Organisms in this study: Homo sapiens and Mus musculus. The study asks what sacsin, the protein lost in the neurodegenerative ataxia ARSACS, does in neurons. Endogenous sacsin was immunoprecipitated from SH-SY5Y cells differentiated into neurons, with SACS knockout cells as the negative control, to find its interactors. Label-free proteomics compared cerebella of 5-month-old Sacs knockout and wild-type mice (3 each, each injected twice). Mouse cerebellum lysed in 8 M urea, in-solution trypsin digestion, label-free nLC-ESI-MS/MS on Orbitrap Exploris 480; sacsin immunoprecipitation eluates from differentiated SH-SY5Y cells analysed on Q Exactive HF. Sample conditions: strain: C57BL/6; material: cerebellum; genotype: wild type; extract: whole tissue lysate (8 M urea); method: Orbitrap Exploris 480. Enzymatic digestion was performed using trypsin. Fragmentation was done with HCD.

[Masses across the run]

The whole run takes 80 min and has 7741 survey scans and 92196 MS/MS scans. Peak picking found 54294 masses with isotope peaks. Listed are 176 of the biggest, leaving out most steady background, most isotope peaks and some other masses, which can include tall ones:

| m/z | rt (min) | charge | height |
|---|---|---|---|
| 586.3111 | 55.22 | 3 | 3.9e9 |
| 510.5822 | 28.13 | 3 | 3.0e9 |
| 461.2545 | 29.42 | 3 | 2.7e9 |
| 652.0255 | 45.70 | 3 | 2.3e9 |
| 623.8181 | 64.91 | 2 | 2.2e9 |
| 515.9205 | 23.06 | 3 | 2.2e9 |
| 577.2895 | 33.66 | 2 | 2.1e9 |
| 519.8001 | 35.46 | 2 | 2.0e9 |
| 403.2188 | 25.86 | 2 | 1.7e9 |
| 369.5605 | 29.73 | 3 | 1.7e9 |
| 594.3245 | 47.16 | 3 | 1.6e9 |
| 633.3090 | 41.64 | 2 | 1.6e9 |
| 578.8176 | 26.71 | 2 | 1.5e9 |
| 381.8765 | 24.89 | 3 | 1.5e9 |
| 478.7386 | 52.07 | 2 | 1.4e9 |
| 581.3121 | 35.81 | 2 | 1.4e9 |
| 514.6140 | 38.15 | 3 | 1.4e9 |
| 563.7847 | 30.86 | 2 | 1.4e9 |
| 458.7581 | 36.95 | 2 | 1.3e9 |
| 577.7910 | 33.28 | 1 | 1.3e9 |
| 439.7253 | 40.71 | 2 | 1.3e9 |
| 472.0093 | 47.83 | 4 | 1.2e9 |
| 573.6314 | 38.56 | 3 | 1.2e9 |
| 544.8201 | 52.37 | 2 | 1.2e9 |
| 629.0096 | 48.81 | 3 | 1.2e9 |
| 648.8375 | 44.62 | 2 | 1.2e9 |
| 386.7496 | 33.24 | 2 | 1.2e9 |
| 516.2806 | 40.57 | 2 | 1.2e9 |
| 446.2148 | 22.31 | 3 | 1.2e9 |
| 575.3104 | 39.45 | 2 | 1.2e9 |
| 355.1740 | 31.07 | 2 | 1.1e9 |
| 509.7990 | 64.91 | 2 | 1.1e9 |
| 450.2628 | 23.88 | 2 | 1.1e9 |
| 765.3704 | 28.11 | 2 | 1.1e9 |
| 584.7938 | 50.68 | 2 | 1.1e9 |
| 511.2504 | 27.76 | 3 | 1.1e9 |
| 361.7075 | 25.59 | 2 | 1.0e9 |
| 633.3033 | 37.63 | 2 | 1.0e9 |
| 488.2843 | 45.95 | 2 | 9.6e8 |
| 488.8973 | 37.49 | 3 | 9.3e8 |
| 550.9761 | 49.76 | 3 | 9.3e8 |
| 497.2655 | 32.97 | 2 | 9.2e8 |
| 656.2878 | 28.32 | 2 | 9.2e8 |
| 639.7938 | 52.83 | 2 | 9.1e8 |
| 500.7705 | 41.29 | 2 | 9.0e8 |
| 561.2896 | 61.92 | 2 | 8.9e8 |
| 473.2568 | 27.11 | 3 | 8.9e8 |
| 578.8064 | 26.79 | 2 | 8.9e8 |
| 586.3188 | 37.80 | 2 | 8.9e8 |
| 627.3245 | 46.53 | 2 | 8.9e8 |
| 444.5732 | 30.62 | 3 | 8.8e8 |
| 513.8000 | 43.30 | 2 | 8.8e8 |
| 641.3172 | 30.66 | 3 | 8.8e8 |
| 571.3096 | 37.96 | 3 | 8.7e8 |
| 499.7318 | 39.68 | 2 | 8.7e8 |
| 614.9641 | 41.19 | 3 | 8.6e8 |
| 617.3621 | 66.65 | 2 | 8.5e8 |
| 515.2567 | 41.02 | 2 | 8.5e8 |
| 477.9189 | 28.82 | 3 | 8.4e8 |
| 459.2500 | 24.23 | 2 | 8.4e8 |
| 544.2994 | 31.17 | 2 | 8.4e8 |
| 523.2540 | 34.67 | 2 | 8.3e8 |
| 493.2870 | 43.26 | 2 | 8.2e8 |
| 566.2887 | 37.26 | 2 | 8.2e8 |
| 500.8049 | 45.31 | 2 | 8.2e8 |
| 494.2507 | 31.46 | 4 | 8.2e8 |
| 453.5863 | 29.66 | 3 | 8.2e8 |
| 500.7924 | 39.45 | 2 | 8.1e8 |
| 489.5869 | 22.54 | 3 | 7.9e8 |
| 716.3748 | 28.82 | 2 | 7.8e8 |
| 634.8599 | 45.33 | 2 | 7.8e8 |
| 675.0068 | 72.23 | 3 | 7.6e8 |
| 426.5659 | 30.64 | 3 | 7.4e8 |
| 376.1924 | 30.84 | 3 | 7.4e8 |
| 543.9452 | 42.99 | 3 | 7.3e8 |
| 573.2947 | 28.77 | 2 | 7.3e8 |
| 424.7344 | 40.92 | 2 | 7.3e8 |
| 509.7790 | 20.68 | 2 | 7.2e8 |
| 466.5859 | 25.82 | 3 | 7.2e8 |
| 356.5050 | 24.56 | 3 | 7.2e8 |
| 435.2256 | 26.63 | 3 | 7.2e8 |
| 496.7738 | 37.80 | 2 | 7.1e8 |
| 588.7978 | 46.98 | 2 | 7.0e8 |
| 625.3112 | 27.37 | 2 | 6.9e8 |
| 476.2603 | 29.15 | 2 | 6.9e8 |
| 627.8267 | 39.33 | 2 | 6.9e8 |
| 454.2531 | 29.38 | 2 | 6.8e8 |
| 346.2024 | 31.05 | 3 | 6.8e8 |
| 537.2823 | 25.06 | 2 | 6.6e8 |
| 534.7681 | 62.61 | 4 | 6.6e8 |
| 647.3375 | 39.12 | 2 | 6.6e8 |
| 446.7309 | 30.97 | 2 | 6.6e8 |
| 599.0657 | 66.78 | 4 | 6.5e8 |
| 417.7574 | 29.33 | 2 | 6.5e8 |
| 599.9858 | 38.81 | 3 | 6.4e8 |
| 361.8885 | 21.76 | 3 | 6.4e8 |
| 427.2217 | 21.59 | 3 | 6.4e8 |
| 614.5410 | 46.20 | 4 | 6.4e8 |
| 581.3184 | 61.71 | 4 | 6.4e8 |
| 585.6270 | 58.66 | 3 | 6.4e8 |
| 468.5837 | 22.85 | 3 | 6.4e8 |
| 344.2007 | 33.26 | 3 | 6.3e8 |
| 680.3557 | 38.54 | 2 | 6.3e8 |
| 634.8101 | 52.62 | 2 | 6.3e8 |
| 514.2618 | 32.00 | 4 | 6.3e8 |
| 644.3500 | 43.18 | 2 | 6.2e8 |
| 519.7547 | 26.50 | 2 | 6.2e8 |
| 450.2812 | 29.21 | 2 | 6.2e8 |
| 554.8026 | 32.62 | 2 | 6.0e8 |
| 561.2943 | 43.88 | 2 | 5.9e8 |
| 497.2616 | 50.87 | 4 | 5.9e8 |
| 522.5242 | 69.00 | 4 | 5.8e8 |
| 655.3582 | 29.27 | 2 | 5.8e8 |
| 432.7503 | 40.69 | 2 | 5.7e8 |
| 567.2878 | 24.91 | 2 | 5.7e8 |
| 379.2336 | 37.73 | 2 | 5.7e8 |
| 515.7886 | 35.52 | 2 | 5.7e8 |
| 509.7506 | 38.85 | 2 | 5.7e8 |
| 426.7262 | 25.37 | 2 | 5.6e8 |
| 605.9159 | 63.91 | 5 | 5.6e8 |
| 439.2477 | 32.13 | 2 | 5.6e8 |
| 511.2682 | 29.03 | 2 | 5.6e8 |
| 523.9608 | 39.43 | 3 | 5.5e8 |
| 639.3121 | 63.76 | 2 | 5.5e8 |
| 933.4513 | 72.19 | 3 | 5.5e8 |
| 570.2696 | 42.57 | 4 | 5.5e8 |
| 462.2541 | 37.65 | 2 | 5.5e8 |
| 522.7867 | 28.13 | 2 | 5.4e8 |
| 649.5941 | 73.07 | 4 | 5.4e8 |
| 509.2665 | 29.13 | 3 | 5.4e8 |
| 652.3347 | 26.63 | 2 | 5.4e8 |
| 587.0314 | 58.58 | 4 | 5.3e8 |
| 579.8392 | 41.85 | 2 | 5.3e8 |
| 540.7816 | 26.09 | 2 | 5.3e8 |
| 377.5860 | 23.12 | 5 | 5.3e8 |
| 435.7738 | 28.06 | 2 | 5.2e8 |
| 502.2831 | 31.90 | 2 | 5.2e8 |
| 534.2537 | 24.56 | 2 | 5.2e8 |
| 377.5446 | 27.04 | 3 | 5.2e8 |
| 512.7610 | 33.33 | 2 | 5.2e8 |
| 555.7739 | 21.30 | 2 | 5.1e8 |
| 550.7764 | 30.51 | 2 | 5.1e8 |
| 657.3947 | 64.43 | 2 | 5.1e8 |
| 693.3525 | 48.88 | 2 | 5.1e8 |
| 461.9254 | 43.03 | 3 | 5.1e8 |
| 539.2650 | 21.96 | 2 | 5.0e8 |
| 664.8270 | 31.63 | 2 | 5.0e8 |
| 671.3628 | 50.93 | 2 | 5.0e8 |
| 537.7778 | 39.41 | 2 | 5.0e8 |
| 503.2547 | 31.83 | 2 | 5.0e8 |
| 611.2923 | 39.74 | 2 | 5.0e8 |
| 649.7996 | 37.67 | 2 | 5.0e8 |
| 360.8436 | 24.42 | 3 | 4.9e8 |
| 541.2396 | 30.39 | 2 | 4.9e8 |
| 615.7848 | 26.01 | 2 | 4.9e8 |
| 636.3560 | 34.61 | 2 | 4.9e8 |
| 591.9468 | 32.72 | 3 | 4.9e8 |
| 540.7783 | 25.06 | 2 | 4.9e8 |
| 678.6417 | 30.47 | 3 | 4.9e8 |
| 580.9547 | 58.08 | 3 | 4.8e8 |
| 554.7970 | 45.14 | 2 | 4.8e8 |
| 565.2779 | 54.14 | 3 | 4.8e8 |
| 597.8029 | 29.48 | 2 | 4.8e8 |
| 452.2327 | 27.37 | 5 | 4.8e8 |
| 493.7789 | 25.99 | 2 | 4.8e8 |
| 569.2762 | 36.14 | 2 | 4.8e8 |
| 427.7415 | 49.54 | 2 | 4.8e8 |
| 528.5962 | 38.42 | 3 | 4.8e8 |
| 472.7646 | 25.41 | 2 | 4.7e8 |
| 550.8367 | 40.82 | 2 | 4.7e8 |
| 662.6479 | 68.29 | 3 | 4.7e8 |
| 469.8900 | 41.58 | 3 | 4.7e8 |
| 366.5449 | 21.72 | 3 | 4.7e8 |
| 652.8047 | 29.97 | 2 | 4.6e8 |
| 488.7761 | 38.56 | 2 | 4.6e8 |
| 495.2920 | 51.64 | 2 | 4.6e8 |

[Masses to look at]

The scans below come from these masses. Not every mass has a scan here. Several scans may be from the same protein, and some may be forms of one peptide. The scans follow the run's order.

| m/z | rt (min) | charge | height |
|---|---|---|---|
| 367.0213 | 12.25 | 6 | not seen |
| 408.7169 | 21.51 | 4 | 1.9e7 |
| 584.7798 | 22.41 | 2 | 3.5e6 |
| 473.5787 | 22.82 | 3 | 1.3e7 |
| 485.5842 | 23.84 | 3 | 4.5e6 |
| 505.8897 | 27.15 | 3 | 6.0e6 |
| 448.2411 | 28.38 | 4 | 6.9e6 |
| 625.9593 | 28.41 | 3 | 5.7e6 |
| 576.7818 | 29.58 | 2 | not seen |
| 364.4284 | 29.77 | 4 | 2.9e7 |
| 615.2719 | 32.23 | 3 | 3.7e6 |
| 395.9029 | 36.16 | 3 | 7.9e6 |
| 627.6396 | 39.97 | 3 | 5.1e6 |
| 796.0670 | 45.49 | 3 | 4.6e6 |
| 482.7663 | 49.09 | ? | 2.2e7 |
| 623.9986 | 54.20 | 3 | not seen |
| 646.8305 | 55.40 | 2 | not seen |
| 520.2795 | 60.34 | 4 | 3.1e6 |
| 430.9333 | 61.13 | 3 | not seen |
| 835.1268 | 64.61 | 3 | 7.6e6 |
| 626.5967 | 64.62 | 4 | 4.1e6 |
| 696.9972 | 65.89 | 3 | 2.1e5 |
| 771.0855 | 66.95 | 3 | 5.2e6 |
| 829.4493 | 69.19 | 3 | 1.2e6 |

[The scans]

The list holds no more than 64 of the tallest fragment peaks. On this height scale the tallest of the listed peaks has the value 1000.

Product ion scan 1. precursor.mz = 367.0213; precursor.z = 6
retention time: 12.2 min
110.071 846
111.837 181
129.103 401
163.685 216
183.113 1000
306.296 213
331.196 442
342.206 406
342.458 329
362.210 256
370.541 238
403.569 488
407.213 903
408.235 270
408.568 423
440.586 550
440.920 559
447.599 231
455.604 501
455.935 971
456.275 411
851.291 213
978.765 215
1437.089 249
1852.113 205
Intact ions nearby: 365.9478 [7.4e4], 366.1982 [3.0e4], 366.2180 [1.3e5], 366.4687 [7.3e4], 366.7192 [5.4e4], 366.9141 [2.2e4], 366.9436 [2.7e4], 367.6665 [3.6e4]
Identified fragments: no ion series assigned
Match: unknown

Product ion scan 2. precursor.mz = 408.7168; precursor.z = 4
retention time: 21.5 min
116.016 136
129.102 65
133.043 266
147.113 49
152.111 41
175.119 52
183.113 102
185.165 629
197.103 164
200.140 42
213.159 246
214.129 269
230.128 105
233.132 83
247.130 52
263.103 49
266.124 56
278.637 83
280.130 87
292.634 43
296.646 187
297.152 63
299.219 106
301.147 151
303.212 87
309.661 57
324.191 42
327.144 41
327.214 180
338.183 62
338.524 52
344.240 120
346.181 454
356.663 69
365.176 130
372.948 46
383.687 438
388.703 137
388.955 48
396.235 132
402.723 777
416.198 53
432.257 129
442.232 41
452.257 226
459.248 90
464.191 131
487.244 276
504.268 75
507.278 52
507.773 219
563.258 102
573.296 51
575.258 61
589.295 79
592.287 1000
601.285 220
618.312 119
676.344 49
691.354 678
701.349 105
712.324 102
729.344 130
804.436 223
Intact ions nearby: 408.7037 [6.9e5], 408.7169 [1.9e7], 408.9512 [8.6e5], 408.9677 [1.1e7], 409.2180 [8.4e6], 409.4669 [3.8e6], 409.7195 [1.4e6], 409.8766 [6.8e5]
Identified fragments: 592.287 y4; 402.723 y6^2+; 691.354 y5; 185.165 int(VL-28); 346.181 y5^2+; 487.244 b4; 214.129 b2; 133.043 imm C(cam); 213.159 int(VL); 452.257 y7^2+; 804.436 y6; 601.285 b5; 507.773 y8-17^2+; 296.646 y4^2+; 327.214 b3; 197.103 b2-17; 301.147 b5^2+; 365.176 b6^2+; 729.344 b6; 432.257 y3; 299.219 a3; 701.349 y11-17^2+; 712.324 b6-17; 459.248 a4; 303.212 y2; 356.663 b6-17^2+; 129.102 y1-18; 575.258 y4-17; 507.278 y8-18^2+; 573.296 a5; 147.113 y1; 292.634 b5-17^2+; 152.111 y2^2+
Match: GRIC[Carbamidomethyl]NQVLVC[Carbamidomethyl]ERK (confidence 0.99)
Protein: Succinate--CoA ligase [ADP-forming] subunit beta, mitochondrial (Sucla2, Q9Z2I9)

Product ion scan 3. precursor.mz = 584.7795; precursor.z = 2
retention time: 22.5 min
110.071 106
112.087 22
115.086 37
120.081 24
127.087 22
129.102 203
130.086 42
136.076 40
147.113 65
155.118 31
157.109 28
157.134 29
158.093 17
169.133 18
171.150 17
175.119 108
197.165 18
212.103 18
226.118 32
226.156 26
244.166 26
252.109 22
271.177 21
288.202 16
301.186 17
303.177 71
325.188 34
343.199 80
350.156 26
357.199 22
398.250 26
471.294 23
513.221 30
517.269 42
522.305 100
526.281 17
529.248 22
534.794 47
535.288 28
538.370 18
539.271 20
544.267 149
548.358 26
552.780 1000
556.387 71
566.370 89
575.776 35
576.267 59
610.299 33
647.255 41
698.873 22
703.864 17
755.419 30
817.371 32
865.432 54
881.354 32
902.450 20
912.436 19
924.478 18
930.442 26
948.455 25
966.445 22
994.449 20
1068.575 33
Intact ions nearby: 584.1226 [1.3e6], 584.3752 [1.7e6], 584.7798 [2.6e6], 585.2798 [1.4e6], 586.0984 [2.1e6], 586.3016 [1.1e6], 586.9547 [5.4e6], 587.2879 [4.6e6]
Identified fragments: 552.780 precursor-64^2+; 175.119 y1; 522.305 y4; 576.267 precursor-17^2+; 647.255 b5; 575.776 precursor-18^2+; 881.354 b7; 157.109 y1-18; 930.442 b8-64; 948.455 y8-64; 120.081 imm F; 357.199 a3; 966.445 a8; 112.087 imm R-17; 271.177 y2-17; 994.449 b8; 158.093 y1-17; 288.202 y2
Match: RNNM[Oxidation]DFSIR (confidence 0.90)
Protein: Tyrosine-protein phosphatase non-receptor type substrate 1 (Sirpa, P97797) (or a close relative)

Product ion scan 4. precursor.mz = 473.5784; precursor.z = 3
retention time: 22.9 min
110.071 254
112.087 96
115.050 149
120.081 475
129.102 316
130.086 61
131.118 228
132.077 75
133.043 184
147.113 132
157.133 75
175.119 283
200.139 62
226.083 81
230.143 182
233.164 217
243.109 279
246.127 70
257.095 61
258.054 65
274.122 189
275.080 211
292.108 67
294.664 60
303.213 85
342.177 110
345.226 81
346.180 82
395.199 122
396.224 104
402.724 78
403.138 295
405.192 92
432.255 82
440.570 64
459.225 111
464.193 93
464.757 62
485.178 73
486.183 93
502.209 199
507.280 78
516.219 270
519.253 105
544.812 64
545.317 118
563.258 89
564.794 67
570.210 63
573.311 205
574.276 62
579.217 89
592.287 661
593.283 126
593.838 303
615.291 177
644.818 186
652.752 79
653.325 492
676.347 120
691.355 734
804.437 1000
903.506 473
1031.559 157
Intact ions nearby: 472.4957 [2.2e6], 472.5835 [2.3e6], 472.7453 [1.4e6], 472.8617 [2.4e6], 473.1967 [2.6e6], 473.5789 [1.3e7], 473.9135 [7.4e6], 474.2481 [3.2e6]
Relative to scan 2, the neutral mass is about 213.12 Da lighter. The peaks in common include scan 2's y1, y2, y3, y4, y5, y5^2+, y6 and y6^2+. Shifted by that mass: that scan's b4 to 274.122 (b2 here), b6 to 516.219 (b4 here).
Identified fragments: 804.437 y6; 691.355 y5; 592.287 y4; 653.325 y10^2+; 903.506 y7; 129.102 y1-18; 403.138 int(C[Carbamidomethyl]NQ); 243.109 int(NQ); 516.219 b4; 275.080 int(C[Carbamidomethyl]N); 573.311 y9^2+; 502.209 int(C[Carbamidomethyl]NQV); 274.122 b2; 644.818 y10-17^2+; 133.043 imm C(cam); 615.291 b5; 1031.559 y8; 147.113 y1; 342.177 int(NQV); 112.087 imm R-17; 303.213 y2; 432.255 y3; 346.180 y5^2+; 507.280 y8-18^2+; 402.724 y6^2+; 246.127 a2; 564.794 y9-17^2+; 574.276 y4-18; 130.086 y1-17
Match: IC[Carbamidomethyl]NQVLVC[Carbamidomethyl]ERK (confidence 0.99)
Protein: Succinate--CoA ligase [ADP-forming] subunit beta, mitochondrial (Sucla2, Q9Z2I9)

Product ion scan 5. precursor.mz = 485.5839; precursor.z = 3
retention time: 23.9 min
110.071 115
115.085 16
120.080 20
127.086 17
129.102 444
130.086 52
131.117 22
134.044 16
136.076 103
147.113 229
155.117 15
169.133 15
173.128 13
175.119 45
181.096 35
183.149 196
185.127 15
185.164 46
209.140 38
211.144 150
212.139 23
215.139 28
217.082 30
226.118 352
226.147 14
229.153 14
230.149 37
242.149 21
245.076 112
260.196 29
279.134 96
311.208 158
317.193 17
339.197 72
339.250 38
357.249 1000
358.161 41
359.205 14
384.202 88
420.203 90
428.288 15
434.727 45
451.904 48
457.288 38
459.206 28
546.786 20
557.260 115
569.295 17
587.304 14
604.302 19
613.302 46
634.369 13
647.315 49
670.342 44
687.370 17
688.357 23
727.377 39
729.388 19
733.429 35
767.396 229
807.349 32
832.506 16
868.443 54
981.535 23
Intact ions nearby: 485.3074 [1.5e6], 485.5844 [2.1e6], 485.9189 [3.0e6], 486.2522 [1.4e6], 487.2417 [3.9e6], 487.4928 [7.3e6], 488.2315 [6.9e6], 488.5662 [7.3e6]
Identified fragments: 767.396 y7; 110.071 imm H; 557.260 y5; 279.134 y5^2+; 420.203 y4; 384.202 y7^2+; 868.443 y8; 451.904 y12^3+; 613.302 y11^2+; 434.727 y8^2+; 175.119 y1; 670.342 y6; 358.161 int(DEL); 230.149 b2; 459.206 int(DELT); 981.535 y9; 688.357 b6; 212.139 b2-18; 546.786 y10-18^2+; 604.302 y11-18^2+; 569.295 b5-18; 317.193 y3; 587.304 b5
Match: TKDELTPLHCAAR (confidence 0.99)
Protein: Ankyrin-1 (Ank1, Q02357)

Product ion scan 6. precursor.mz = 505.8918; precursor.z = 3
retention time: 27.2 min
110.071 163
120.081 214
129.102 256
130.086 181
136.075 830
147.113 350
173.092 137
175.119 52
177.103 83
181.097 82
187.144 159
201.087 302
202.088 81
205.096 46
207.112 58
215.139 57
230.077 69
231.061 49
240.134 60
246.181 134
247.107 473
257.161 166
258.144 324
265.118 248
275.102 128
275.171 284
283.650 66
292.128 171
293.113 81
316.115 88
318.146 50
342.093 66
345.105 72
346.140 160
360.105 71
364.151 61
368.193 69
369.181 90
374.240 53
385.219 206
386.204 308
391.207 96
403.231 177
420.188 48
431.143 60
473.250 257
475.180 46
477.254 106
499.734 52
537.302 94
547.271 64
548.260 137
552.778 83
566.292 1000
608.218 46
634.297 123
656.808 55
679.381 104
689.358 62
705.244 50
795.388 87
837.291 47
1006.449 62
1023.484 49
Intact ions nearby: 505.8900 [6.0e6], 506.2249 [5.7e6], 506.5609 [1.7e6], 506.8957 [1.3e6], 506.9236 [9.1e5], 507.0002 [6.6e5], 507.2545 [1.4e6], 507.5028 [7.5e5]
Identified fragments: 566.292 y4; 136.075 imm Y; 147.113 y1; 258.144 y2-17; 386.204 y3-17; 201.087 int(AE); 275.171 y2; 129.102 y1-18; 265.118 a2; 385.219 y3-18; 130.086 y1-17; 403.231 y3; 292.128 int(YQ); 257.161 y2-18; 346.140 b3-18; 173.092 int(AE-28); 275.102 b2-18; 679.381 y5; 316.115 int(AED); 202.088 int(AE) M+1; 293.113 b2; 345.105 int(DDN); 360.105 int(EDD); 230.077 int(DN); 283.650 y4^2+; 342.093 int(EDD-18); 1006.449 y8-17; 364.151 b3; 431.143 int(AEDD); 705.244 b6-18; 1023.484 y8; 231.061 int(DD); 420.188 int(YQQ); 837.291 b7; 608.218 b5; 475.180 b4-18
Match: EYAEDDNIYQQK (confidence 0.99)
Protein: Ubiquitin thioesterase OTUB1 (Otub1, Q7TQI3)

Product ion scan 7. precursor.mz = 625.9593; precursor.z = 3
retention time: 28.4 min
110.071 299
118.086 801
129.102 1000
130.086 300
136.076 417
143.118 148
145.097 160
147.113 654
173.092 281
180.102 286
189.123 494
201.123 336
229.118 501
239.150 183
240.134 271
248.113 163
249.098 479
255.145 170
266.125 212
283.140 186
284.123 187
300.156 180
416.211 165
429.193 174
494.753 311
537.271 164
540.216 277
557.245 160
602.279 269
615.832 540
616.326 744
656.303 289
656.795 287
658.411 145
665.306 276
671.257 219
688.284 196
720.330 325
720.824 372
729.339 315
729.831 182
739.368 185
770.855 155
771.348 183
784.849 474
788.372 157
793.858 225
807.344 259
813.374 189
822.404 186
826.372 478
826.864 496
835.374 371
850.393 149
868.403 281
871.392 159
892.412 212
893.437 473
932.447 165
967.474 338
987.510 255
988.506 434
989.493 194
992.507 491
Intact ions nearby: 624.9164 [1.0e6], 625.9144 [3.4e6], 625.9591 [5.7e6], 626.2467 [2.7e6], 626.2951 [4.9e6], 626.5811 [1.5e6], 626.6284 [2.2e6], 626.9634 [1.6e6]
Identified fragments: 118.086 y1; 189.123 y2; 249.098 b2-17; 784.849 b12-18^2+; 136.076 imm Y; 720.824 b11-17^2+; 835.374 b13-18^2+; 720.330 b11-18^2+; 729.339 b11^2+; 110.071 imm H; 656.303 b10-18^2+; 656.795 b10-17^2+; 540.216 b4-17; 665.306 b10^2+; 793.858 b12^2+; 671.257 b5-17; 266.125 b2; 688.284 b5; 429.193 b3; 248.113 b2-18; 557.245 b4; 871.392 b14-17^2+
Match: QHYQMIQREDQETAV (confidence 0.99)
Protein: Diacylglycerol kinase zeta (Dgkz, Q80UP3)

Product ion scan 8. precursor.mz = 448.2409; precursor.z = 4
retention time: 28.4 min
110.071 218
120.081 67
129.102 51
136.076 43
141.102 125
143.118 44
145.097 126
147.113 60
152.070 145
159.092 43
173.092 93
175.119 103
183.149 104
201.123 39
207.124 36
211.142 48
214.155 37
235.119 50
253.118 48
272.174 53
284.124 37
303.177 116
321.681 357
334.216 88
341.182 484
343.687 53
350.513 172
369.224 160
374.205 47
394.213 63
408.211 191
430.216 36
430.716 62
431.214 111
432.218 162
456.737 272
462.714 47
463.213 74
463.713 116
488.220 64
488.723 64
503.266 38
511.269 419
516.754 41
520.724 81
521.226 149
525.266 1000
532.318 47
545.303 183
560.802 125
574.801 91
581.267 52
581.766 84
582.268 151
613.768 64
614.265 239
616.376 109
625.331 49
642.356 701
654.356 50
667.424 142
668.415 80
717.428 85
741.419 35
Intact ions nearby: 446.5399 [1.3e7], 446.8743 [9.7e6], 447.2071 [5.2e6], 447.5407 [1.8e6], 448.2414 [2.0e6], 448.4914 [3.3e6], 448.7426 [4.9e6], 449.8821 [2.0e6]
Identified fragments: 525.266 b8^2+; 642.356 y5; 321.681 y5^2+; 456.737 b7^2+; 110.071 imm H; 408.211 b6^2+; 545.303 y4; 350.513 b8^3+; 432.218 y3; 303.177 y2; 183.149 int(PL-28); 175.119 y1; 574.801 b9^2+; 120.081 imm F; 343.687 b5^2+; 235.119 int(PH); 625.331 y5-17; 211.142 int(PL); 516.754 b8-17^2+; 207.124 int(PH-28); 741.419 y6
Match: RRFPEEPHVPLEQR (confidence 0.99)
Protein: 5'(3')-deoxyribonucleotidase, cytosolic type (Nt5c, Q9JM14)

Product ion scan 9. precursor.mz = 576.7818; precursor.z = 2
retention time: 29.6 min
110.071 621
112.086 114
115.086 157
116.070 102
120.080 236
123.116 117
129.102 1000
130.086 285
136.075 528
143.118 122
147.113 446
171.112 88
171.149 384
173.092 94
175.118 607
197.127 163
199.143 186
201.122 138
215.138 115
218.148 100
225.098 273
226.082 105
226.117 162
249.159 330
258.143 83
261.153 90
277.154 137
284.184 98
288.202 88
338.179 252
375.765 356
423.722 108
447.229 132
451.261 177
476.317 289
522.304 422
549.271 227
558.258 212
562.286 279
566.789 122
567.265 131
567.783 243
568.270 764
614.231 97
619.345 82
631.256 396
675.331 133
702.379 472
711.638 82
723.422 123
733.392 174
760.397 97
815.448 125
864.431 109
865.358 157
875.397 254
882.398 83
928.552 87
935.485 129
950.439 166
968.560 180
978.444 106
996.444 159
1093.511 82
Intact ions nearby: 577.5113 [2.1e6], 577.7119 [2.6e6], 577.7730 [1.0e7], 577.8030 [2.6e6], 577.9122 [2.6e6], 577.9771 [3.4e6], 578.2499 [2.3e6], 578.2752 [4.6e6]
Against scan 3, the neutral mass is about 16.00 Da lighter. The peaks in common include that scan's y1, y2 and y4. Shifted by that mass: that scan's b5 to 631.256, b7 to 865.358, b8 to 978.444.
Identified fragments: 568.270 precursor-17^2+; 175.118 y1; 522.304 y4; 631.256 b5; 567.783 precursor-18^2+; 120.080 imm F; 996.444 y8; 865.358 b7; 112.086 imm R-17; 978.444 b8; 614.231 b5-17; 288.202 y2; 882.398 y7
Match: RNNMDFSIR (confidence 0.98)
Protein: Tyrosine-protein phosphatase non-receptor type substrate 1 (Sirpa, P97797) (or a close relative)

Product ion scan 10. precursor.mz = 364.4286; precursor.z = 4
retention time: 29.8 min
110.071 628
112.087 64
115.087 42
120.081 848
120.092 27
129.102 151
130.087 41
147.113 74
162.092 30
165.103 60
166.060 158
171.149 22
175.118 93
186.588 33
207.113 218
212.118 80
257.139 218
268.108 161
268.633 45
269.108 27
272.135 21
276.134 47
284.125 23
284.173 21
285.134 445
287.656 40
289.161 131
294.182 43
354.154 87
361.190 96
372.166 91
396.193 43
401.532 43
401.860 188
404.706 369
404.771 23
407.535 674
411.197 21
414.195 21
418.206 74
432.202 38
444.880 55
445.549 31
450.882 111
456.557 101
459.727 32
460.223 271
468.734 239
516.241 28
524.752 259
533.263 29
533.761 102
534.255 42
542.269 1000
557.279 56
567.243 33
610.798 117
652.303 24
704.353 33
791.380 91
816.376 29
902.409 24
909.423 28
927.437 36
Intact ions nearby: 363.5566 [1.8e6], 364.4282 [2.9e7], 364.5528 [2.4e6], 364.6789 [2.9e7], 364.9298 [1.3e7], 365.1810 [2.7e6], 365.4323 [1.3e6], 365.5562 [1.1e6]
Identified fragments: 542.269 y8^2+; 120.081 imm F; 407.535 y9^3+; 110.071 imm H; 285.134 int(FH); 404.706 y6^2+; 460.223 y7-17^2+; 468.734 y7^2+; 257.139 int(FH-28); 207.113 a2; 289.161 y2; 610.798 y9^2+; 533.761 y8-17^2+; 456.557 y10^3+; 361.190 y5^2+; 175.118 y1; 372.166 b3; 791.380 y6-17; 354.154 b3-18; 418.206 y3; 112.087 imm R-17; 557.279 y4-17; 276.134 int(FQ); 396.193 y6-17^2+; 287.656 y4^2+; 432.202 int(FHF); 186.588 b3^2+; 459.727 y7-18^2+; 533.263 y8-18^2+; 272.135 y2-17
Match: SFHFQSFRENR (confidence 0.99)
Protein: Ankyrin-1 (Ank1, Q02357)

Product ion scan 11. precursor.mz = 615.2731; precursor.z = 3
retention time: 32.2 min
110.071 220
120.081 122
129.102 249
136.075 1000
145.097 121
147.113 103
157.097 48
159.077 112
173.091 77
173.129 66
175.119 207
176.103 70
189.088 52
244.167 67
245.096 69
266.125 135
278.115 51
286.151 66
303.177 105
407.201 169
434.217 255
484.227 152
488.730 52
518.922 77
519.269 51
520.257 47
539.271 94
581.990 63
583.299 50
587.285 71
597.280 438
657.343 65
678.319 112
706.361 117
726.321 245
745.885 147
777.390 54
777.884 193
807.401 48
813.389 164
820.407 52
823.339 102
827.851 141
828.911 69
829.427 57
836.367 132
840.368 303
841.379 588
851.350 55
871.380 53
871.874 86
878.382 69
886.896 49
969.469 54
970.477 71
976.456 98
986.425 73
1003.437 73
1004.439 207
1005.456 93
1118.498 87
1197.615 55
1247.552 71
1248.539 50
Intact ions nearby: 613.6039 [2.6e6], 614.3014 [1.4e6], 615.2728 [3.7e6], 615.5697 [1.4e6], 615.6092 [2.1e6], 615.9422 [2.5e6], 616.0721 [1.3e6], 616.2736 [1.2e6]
Identified fragments: 136.075 imm Y; 841.379 b7; 597.280 y4; 840.368 y6; 434.217 y3; 726.321 y5; 175.119 y1; 1004.439 b8; 813.389 a7; 827.851 y12-17^2+; 836.367 y12^2+; 145.097 a2; 678.319 b6; 303.177 y2; 823.339 y6-17; 976.456 a8; 1118.498 b9; 173.091 b2; 1003.437 y7; 986.425 b8-18; 1247.552 b10; 878.382 y13-17^2+; 286.151 y2-17; 278.115 int(YN); 886.896 y13^2+
Match: ATYREGYYNEYMQR (confidence 0.99)
Protein: Phosphoethanolamine/phosphocholine phosphatase (Phospho1, Q8R2H9)

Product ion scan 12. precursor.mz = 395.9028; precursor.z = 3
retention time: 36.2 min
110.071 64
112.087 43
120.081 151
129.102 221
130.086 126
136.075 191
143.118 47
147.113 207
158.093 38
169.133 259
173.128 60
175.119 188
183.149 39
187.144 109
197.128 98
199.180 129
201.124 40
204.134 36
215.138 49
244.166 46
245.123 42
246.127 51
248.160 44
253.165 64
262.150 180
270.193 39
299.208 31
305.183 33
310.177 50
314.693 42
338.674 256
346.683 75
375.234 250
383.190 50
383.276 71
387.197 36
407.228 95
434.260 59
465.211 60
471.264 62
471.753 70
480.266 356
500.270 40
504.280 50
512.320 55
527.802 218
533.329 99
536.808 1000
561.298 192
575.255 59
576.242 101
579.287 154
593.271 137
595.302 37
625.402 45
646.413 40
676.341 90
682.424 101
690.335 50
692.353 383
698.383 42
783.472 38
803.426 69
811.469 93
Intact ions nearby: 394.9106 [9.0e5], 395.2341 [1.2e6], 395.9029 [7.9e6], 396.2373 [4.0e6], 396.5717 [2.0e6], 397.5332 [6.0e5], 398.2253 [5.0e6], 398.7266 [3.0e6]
Identified fragments: 536.808 y9^2+; 480.266 y8^2+; 375.234 y3; 527.802 y9-18^2+; 561.298 y5; 175.119 y1; 262.150 y2; 199.180 a2; 682.424 b6; 811.469 b7; 383.276 b3; 471.753 y8-17^2+; 803.426 y7; 471.264 y8-18^2+; 173.128 int(LS-28); 512.320 int(LRLE); 690.335 y6; 504.280 y4; 625.402 b5; 112.087 imm R-17; 245.123 y2-17; 201.124 int(LS); 270.193 int(LR); 158.093 y1-17; 783.472 a7
Match: LLRLEGELSR (confidence 0.99)
Protein: Spliceosome associated factor 3, U4/U6 recycling protein (Sart3, Q9JLI8)

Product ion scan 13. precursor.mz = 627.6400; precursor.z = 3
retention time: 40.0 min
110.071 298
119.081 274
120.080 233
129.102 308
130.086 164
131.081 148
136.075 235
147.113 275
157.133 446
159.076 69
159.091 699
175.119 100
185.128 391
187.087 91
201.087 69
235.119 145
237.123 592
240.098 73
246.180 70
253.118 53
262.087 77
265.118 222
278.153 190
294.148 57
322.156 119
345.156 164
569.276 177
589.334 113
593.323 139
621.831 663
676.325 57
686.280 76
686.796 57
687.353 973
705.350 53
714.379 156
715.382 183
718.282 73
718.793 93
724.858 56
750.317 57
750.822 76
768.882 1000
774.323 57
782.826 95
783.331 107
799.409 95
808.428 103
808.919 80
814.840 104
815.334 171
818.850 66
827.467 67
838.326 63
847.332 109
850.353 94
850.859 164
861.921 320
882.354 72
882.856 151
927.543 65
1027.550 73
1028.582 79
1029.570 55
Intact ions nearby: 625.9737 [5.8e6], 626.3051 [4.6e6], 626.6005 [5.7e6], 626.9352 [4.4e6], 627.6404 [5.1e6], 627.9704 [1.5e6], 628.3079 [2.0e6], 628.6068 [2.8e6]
Identified fragments: 768.882 y13^2+; 687.353 y12^2+; 159.091 imm W; 621.831 y11^2+; 861.921 y14^2+; 136.075 imm Y; 345.156 b3; 131.081 a2; 593.323 y10^2+; 175.119 y1; 159.076 b2
Match: SAWYMGPVTRQEAQTR (confidence 0.90)
Protein: Crk-like protein (Crkl, P47941)

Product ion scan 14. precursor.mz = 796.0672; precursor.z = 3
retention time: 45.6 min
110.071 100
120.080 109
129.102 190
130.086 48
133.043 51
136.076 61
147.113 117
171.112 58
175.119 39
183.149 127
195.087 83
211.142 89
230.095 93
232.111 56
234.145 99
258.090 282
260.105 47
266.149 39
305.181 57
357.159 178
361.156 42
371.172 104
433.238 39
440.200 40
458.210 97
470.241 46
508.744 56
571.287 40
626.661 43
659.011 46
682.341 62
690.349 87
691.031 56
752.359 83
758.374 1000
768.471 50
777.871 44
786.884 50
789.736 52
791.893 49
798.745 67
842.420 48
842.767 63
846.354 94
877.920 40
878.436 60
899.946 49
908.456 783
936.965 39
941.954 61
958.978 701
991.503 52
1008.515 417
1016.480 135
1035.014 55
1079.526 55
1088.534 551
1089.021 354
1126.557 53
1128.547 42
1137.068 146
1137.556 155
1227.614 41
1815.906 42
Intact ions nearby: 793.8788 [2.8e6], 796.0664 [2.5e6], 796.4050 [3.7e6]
Identified fragments: 758.374 y20^3+; 908.456 y16^2+; 958.978 y17^2+; 1088.534 y19^2+; 1008.515 y18^2+; 258.090 int(PC[Carbamidomethyl]); 129.102 y1-18; 357.159 int(PC[Carbamidomethyl]V); 1137.068 y20^2+; 183.149 a2; 147.113 y1; 371.172 b3; 234.145 y2; 230.095 int(PC[Carbamidomethyl]-28); 211.142 b2; 690.349 y6; 305.181 y3; 232.111 int(C[Carbamidomethyl]V-28); 1079.526 y19-18^2+; 133.043 imm C(cam); 786.884 y14-17^2+; 899.946 y16-17^2+; 130.086 y1-17; 260.105 int(C[Carbamidomethyl]V); 470.241 b4; 1815.906 y16; 361.156 int(C[Carbamidomethyl]VT); 1128.547 y20-17^2+; 571.287 b5; 433.238 y4
Match: IPC[Carbamidomethyl]VTPETVVIRSEDQEQASK (confidence 0.99)
Protein: Ankyrin-1 (Ank1, Q02357)

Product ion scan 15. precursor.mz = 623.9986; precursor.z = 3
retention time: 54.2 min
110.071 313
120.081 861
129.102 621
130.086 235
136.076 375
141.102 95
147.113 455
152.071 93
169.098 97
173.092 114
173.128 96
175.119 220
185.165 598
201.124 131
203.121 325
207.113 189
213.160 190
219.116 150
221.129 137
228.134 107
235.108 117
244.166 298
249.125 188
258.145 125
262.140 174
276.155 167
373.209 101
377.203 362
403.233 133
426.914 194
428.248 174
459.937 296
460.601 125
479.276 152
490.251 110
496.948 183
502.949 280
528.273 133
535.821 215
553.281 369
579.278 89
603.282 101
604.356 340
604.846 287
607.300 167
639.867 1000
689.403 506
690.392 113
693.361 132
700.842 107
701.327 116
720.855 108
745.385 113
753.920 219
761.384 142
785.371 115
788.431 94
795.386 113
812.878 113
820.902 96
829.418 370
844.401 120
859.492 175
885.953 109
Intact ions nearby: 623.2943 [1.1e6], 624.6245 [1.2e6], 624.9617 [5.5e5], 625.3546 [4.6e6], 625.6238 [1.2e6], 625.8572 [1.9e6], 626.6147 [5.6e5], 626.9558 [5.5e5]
Identified fragments: 639.867 y11^2+; 185.165 a2; 689.403 y12^2+; 829.418 y14^2+; 553.281 y14^3+; 604.356 y10^2+; 110.071 imm H; 502.949 y13^3+; 175.119 y1; 753.920 y13^2+; 535.821 y9^2+; 213.160 b2; 479.276 y8^2+; 885.953 y15^2+; 228.134 y4-17^2+; 820.902 y14-17^2+
Match: VIC[Trioxidation]EVAHITLDRSPLR (confidence 0.90)
Protein: Tyrosine-protein phosphatase non-receptor type substrate 1 (Sirpa, P97797)

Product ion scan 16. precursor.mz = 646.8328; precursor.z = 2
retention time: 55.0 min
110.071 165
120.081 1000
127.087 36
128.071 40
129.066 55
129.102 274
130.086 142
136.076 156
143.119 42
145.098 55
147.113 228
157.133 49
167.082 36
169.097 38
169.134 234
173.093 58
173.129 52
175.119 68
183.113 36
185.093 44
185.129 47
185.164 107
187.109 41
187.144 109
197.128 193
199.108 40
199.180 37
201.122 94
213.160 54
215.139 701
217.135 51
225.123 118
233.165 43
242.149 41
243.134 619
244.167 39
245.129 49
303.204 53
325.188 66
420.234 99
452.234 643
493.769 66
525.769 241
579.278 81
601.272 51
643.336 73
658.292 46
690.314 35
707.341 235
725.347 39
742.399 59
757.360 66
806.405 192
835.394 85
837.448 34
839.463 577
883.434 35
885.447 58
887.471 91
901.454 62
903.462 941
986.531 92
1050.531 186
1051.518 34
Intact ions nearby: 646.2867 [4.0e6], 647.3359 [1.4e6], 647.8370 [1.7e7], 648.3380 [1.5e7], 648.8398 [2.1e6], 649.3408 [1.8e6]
Identified fragments: 120.081 imm F; 903.462 y8; 215.139 a2; 452.234 y8^2+; 243.134 b2; 839.463 y8-64; 129.102 y1-18; 525.769 y9^2+; 707.341 y6; 169.134 int(PV-28); 147.113 y1; 197.128 int(PV); 806.405 y7; 1050.531 y9; 130.086 y1-17; 225.123 b2-18; 420.234 y8-64^2+; 986.531 y9-64; 579.278 y5; 493.769 y9-64^2+; 325.188 int(PVQ); 885.447 y8-18; 303.204 y3; 217.135 int(FP-28); 245.129 int(FP); 658.292 int(PVQM[Oxidation]EG); 690.314 y6-17
Match: ELFPVQM[Oxidation]EGVK (confidence 0.99)
Protein: Mitochondrial import receptor subunit TOM40 homolog (Tomm40, Q9QYA2)

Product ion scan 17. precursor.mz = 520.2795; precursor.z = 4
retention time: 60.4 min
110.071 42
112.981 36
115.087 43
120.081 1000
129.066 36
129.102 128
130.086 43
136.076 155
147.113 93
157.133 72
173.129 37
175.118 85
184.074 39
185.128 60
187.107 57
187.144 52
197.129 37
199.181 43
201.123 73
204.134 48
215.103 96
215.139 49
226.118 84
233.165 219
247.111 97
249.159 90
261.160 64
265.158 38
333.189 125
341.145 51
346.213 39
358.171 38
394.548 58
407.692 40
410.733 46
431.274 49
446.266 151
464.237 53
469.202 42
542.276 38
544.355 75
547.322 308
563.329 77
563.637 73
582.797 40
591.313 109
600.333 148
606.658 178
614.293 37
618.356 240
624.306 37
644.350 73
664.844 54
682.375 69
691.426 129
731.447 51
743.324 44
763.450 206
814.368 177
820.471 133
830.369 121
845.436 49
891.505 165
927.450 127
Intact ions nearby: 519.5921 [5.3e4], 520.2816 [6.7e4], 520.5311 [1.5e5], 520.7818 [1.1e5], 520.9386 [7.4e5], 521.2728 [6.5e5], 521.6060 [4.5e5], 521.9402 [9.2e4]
Identified fragments: 120.081 imm F; 233.165 a2; 606.658 y15^3+; 891.505 y7; 820.471 y6; 691.426 y5; 129.102 y1-18; 147.113 y1; 544.355 y4; 644.350 y16^3+; 563.637 y14^3+; 261.160 b2; 431.274 y3; 410.733 y6^2+; 130.086 y1-17; 346.213 y5^2+
Match: FLEARQEEALAEFLQRK (confidence 0.99)
Protein: Vacuolar protein sorting-associated protein 18 homolog (Vps18, Q8R307)

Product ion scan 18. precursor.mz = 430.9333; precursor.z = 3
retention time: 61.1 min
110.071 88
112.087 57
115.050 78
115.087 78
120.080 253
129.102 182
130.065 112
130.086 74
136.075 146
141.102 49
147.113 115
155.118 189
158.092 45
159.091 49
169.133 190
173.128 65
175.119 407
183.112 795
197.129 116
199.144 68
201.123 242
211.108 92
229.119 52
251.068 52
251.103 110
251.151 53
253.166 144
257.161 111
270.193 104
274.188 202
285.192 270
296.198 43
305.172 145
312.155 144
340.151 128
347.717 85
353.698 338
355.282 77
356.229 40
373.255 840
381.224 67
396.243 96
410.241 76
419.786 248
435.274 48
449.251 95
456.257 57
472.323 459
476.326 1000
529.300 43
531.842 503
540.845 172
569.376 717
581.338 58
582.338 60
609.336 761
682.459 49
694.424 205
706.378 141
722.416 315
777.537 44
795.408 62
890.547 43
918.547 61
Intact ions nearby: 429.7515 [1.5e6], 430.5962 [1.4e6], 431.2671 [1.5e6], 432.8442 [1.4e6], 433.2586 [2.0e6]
Identified fragments: 476.326 y8^2+; 373.255 y3; 609.336 b5; 569.376 y5; 531.842 y9^2+; 472.323 y4; 175.119 y1; 722.416 b6; 285.192 y5^2+; 419.786 y7^2+; 201.123 a2; 694.424 a6; 274.188 y2; 169.133 int(PV-28); 305.172 b5^2+; 312.155 a3; 340.151 b3; 197.129 int(PV); 257.161 y2-17; 270.193 int(IR); 211.108 b2-18; 410.241 b7^2+; 199.144 int(VV); 381.224 int(E[Dehydrated]IR); 918.547 b8; 581.338 a5; 112.087 imm R-17; 229.119 b2; 682.459 y6; 158.092 y1-17; 296.198 int(PVV); 890.547 a8; 356.229 y3-17
Match: DLE[Dehydrated]IRIPVVVR (confidence 0.80) or D[Dehydrated]LEIRIPVVVR (confidence 0.10)
Localization is not certain.
Protein: Succinate--CoA ligase [ADP-forming] subunit beta, mitochondrial (Sucla2, Q9Z2I9)

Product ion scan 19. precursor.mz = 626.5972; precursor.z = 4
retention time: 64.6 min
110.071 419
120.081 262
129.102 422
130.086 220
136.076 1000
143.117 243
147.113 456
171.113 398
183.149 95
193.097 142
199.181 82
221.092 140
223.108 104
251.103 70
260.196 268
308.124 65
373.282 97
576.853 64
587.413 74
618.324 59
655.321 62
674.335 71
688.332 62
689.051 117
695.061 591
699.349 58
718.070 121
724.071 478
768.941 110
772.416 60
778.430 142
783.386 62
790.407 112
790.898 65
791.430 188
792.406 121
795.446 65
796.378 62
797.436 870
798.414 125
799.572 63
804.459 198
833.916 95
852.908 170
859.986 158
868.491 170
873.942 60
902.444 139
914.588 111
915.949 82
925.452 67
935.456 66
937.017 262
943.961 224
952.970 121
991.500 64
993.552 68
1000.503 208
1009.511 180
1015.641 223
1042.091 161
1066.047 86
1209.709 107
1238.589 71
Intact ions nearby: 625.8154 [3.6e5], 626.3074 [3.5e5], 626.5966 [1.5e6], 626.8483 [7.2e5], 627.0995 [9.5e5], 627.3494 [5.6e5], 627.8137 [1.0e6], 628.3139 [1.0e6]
Identified fragments: 136.076 imm Y; 797.436 y22^3+; 695.061 y19^3+; 724.071 y20^3+; 147.113 y1; 129.102 y1-18; 110.071 imm H; 171.113 b2; 260.196 y2; 937.017 y17^2+; 143.117 a2; 1015.641 y9; 130.086 y1-17; 1000.503 b19-18^2+; 804.459 y15^2+; 1009.511 b19^2+; 852.908 b16^2+; 868.491 y16^2+; 1042.091 y19^2+; 859.986 y16-17^2+; 193.097 int(GY-28); 778.430 y21^3+; 221.092 int(GY); 914.588 y8; 768.941 y14^2+; 1209.709 y11; 223.108 int(YS-28); 373.282 y3; 1066.047 b20^2+; 587.413 y5; 251.103 int(YS); 993.552 y18^2+; 795.446 y15-18^2+; 308.124 int(GYS); 576.853 y10^2+; 799.572 y7
Match: LGYSPLHQAAQQGHTDIVTLLLK (confidence 0.99)
Protein: Ankyrin-1 (Ank1, Q02357)

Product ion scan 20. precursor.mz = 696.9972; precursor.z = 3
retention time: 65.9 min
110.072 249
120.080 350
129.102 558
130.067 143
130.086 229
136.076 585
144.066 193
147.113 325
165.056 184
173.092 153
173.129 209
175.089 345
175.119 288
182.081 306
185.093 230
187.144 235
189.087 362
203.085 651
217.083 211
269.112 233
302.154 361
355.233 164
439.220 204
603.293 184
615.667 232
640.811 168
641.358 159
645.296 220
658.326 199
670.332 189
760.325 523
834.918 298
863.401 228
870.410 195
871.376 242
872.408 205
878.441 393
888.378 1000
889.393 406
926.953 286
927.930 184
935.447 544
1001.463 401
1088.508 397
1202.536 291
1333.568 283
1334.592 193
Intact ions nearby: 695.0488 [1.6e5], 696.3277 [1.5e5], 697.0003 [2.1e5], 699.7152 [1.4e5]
Identified fragments: 888.378 y7; 203.085 b2; 136.076 imm Y; 935.447 y17-17^2+; 760.325 y6; 1001.463 y8; 1088.508 b11; 302.154 b3; 175.089 a2; 182.081 y1; 1202.536 y10; 1333.568 y11; 269.112 y2; 645.296 y5; 870.410 b9-17; 355.233 int(AVLA)
Match: MAVLANGVMNSLQDRYGSY (confidence 0.99)
Protein: ADP-ribosylation factor GTPase-activating protein 2 (Arfgap2, Q99K28)

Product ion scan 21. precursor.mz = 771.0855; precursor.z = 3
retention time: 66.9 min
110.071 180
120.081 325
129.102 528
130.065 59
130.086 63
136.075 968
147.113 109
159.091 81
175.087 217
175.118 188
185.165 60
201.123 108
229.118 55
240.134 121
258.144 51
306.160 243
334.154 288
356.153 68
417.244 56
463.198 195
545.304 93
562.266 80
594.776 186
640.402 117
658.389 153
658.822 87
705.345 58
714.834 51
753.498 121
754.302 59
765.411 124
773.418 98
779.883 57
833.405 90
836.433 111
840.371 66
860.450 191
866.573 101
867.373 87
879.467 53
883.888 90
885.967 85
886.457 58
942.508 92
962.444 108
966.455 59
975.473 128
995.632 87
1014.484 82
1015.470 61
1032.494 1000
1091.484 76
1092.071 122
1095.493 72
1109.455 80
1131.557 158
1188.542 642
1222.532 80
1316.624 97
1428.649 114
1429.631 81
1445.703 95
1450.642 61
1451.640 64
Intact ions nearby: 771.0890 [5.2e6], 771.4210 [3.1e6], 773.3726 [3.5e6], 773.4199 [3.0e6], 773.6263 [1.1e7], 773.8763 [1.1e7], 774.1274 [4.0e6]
Identified fragments: 1188.542 y9; 175.118 y1; 594.776 y9^2+; 765.411 precursor-17^3+; 1092.071 y18^2+; 753.498 b7; 640.402 b6; 1428.649 y11-17; 836.433 y13^2+; 962.444 y7; 866.573 b8; 1316.624 y10; 1445.703 y11; 942.508 y15^2+; 833.405 y6; 658.822 y10^2+; 995.632 b9; 885.967 y14^2+; 159.091 imm W; 1091.484 y8; 705.345 y5; 779.883 y12^2+; 714.834 y11-17^2+
Match: KGELLVIIEKPEEQWWSAR (confidence 0.65) or KGEILVIIEKPEEQWWSAR (confidence 0.30)
The sequence fits with Ile and with Leu.
Protein: Crk-like protein (Crkl, P47941)
Looks chimeric with: FWEVISDEHGIDPSGNYVGDSDLQLER, 4+, precursor 770.11. Ions: 334.154 b2; 417.244 y3; 463.198 b3; 545.304 y4; 562.266 b4; 658.389 y5; 773.418 y6; 860.450 y7; 975.473 y8; 1032.494 y9; 1131.557 y10

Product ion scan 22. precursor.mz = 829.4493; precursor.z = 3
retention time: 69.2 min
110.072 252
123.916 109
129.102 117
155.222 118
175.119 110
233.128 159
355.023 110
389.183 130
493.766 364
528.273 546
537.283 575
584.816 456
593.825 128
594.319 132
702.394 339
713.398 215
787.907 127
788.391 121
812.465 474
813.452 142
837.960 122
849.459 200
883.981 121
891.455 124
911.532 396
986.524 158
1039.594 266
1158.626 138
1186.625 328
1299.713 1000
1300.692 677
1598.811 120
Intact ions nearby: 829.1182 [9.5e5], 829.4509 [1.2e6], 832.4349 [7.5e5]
Identified fragments: 1299.713 y11; 537.283 b9^2+; 528.273 b9-18^2+; 812.465 y7; 584.816 b10-18^2+; 911.532 y8; 493.766 b8^2+; 702.394 b6; 1039.594 y9; 110.072 imm H; 713.398 y6; 849.459 b7; 986.524 b8; 389.183 int(PYQ); 593.825 b10^2+; 787.907 b13^2+; 175.119 y1
Match: VRAFLDFHSLPYQVVEVNPVR with an M+1 precursor (confidence 0.99)
Protein: Prostaglandin E synthase 2 (Ptges2, Q8BWM0)

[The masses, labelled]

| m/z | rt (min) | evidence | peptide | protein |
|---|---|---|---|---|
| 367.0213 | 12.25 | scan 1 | unassigned | - |
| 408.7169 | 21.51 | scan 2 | GRIC[Carbamidomethyl]NQVLVC[Carbamidomethyl]ERK | Sucla2 |
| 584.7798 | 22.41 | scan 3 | RNNM[Oxidation]DFSIR | Sirpa (or a close relative) |
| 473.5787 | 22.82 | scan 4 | IC[Carbamidomethyl]NQVLVC[Carbamidomethyl]ERK | Sucla2 |
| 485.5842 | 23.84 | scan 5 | TKDELTPLHCAAR | Ank1 |
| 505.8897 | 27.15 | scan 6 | EYAEDDNIYQQK | Otub1 |
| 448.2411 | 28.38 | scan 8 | RRFPEEPHVPLEQR | Nt5c |
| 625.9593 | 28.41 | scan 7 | QHYQMIQREDQETAV | Dgkz |
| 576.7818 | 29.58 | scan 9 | RNNMDFSIR | Sirpa (or a close relative) |
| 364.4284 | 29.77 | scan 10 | SFHFQSFRENR | Ank1 |
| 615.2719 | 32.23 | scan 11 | ATYREGYYNEYMQR | Phospho1 |
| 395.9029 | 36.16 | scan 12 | LLRLEGELSR | Sart3 |
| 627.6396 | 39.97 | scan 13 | SAWYMGPVTRQEAQTR | Crkl |
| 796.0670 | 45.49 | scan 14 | IPC[Carbamidomethyl]VTPETVVIRSEDQEQASK | Ank1 |
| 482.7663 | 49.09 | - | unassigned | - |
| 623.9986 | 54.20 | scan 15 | VIC[Trioxidation]EVAHITLDRSPLR | Sirpa |
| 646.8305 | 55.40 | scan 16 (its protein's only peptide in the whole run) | ELFPVQM[Oxidation]EGVK | Tomm40 (rests on one peptide) |
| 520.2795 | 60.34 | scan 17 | FLEARQEEALAEFLQRK | Vps18 |
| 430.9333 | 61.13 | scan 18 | DLE[Dehydrated]IRIPVVVR (site uncertain) | Sucla2 |
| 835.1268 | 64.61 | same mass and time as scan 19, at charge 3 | LGYSPLHQAAQQGHTDIVTLLLK | Ank1 |
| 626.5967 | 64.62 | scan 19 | LGYSPLHQAAQQGHTDIVTLLLK | Ank1 |
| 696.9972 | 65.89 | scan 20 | MAVLANGVMNSLQDRYGSY | Arfgap2 |
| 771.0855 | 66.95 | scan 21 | KGELLVIIEKPEEQWWSAR (I or L uncertain) | Crkl |
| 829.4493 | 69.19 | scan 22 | VRAFLDFHSLPYQVVEVNPVR with an M+1 precursor | Ptges2 |

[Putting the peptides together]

- Scans 2, 4 and 18: 3 peptides of Succinate--CoA ligase [ADP-forming] subunit beta, mitochondrial (Sucla2, Q9Z2I9). These scans cover residues 149-161 and 397-407 of its 463 residues.
- Scans 3, 9 and 15: 2 peptides of Tyrosine-protein phosphatase non-receptor type substrate 1 (Sirpa, P97797). These scans cover residues 99-107 and 227-242 of its 513 residues. 1 of the peptides could also come from a close relative.
- Scans 5, 10, 14 and 19: 4 peptides of Ankyrin-1 (Ank1, Q02357). These scans cover residues 265-277, 729-751, 858-878 and 1308-1318 of its 1862 residues.
- Scans 13 and 21: 2 peptides of Crk-like protein (Crkl, P47941). These scans cover residues 12-27 and 146-164 of its 303 residues.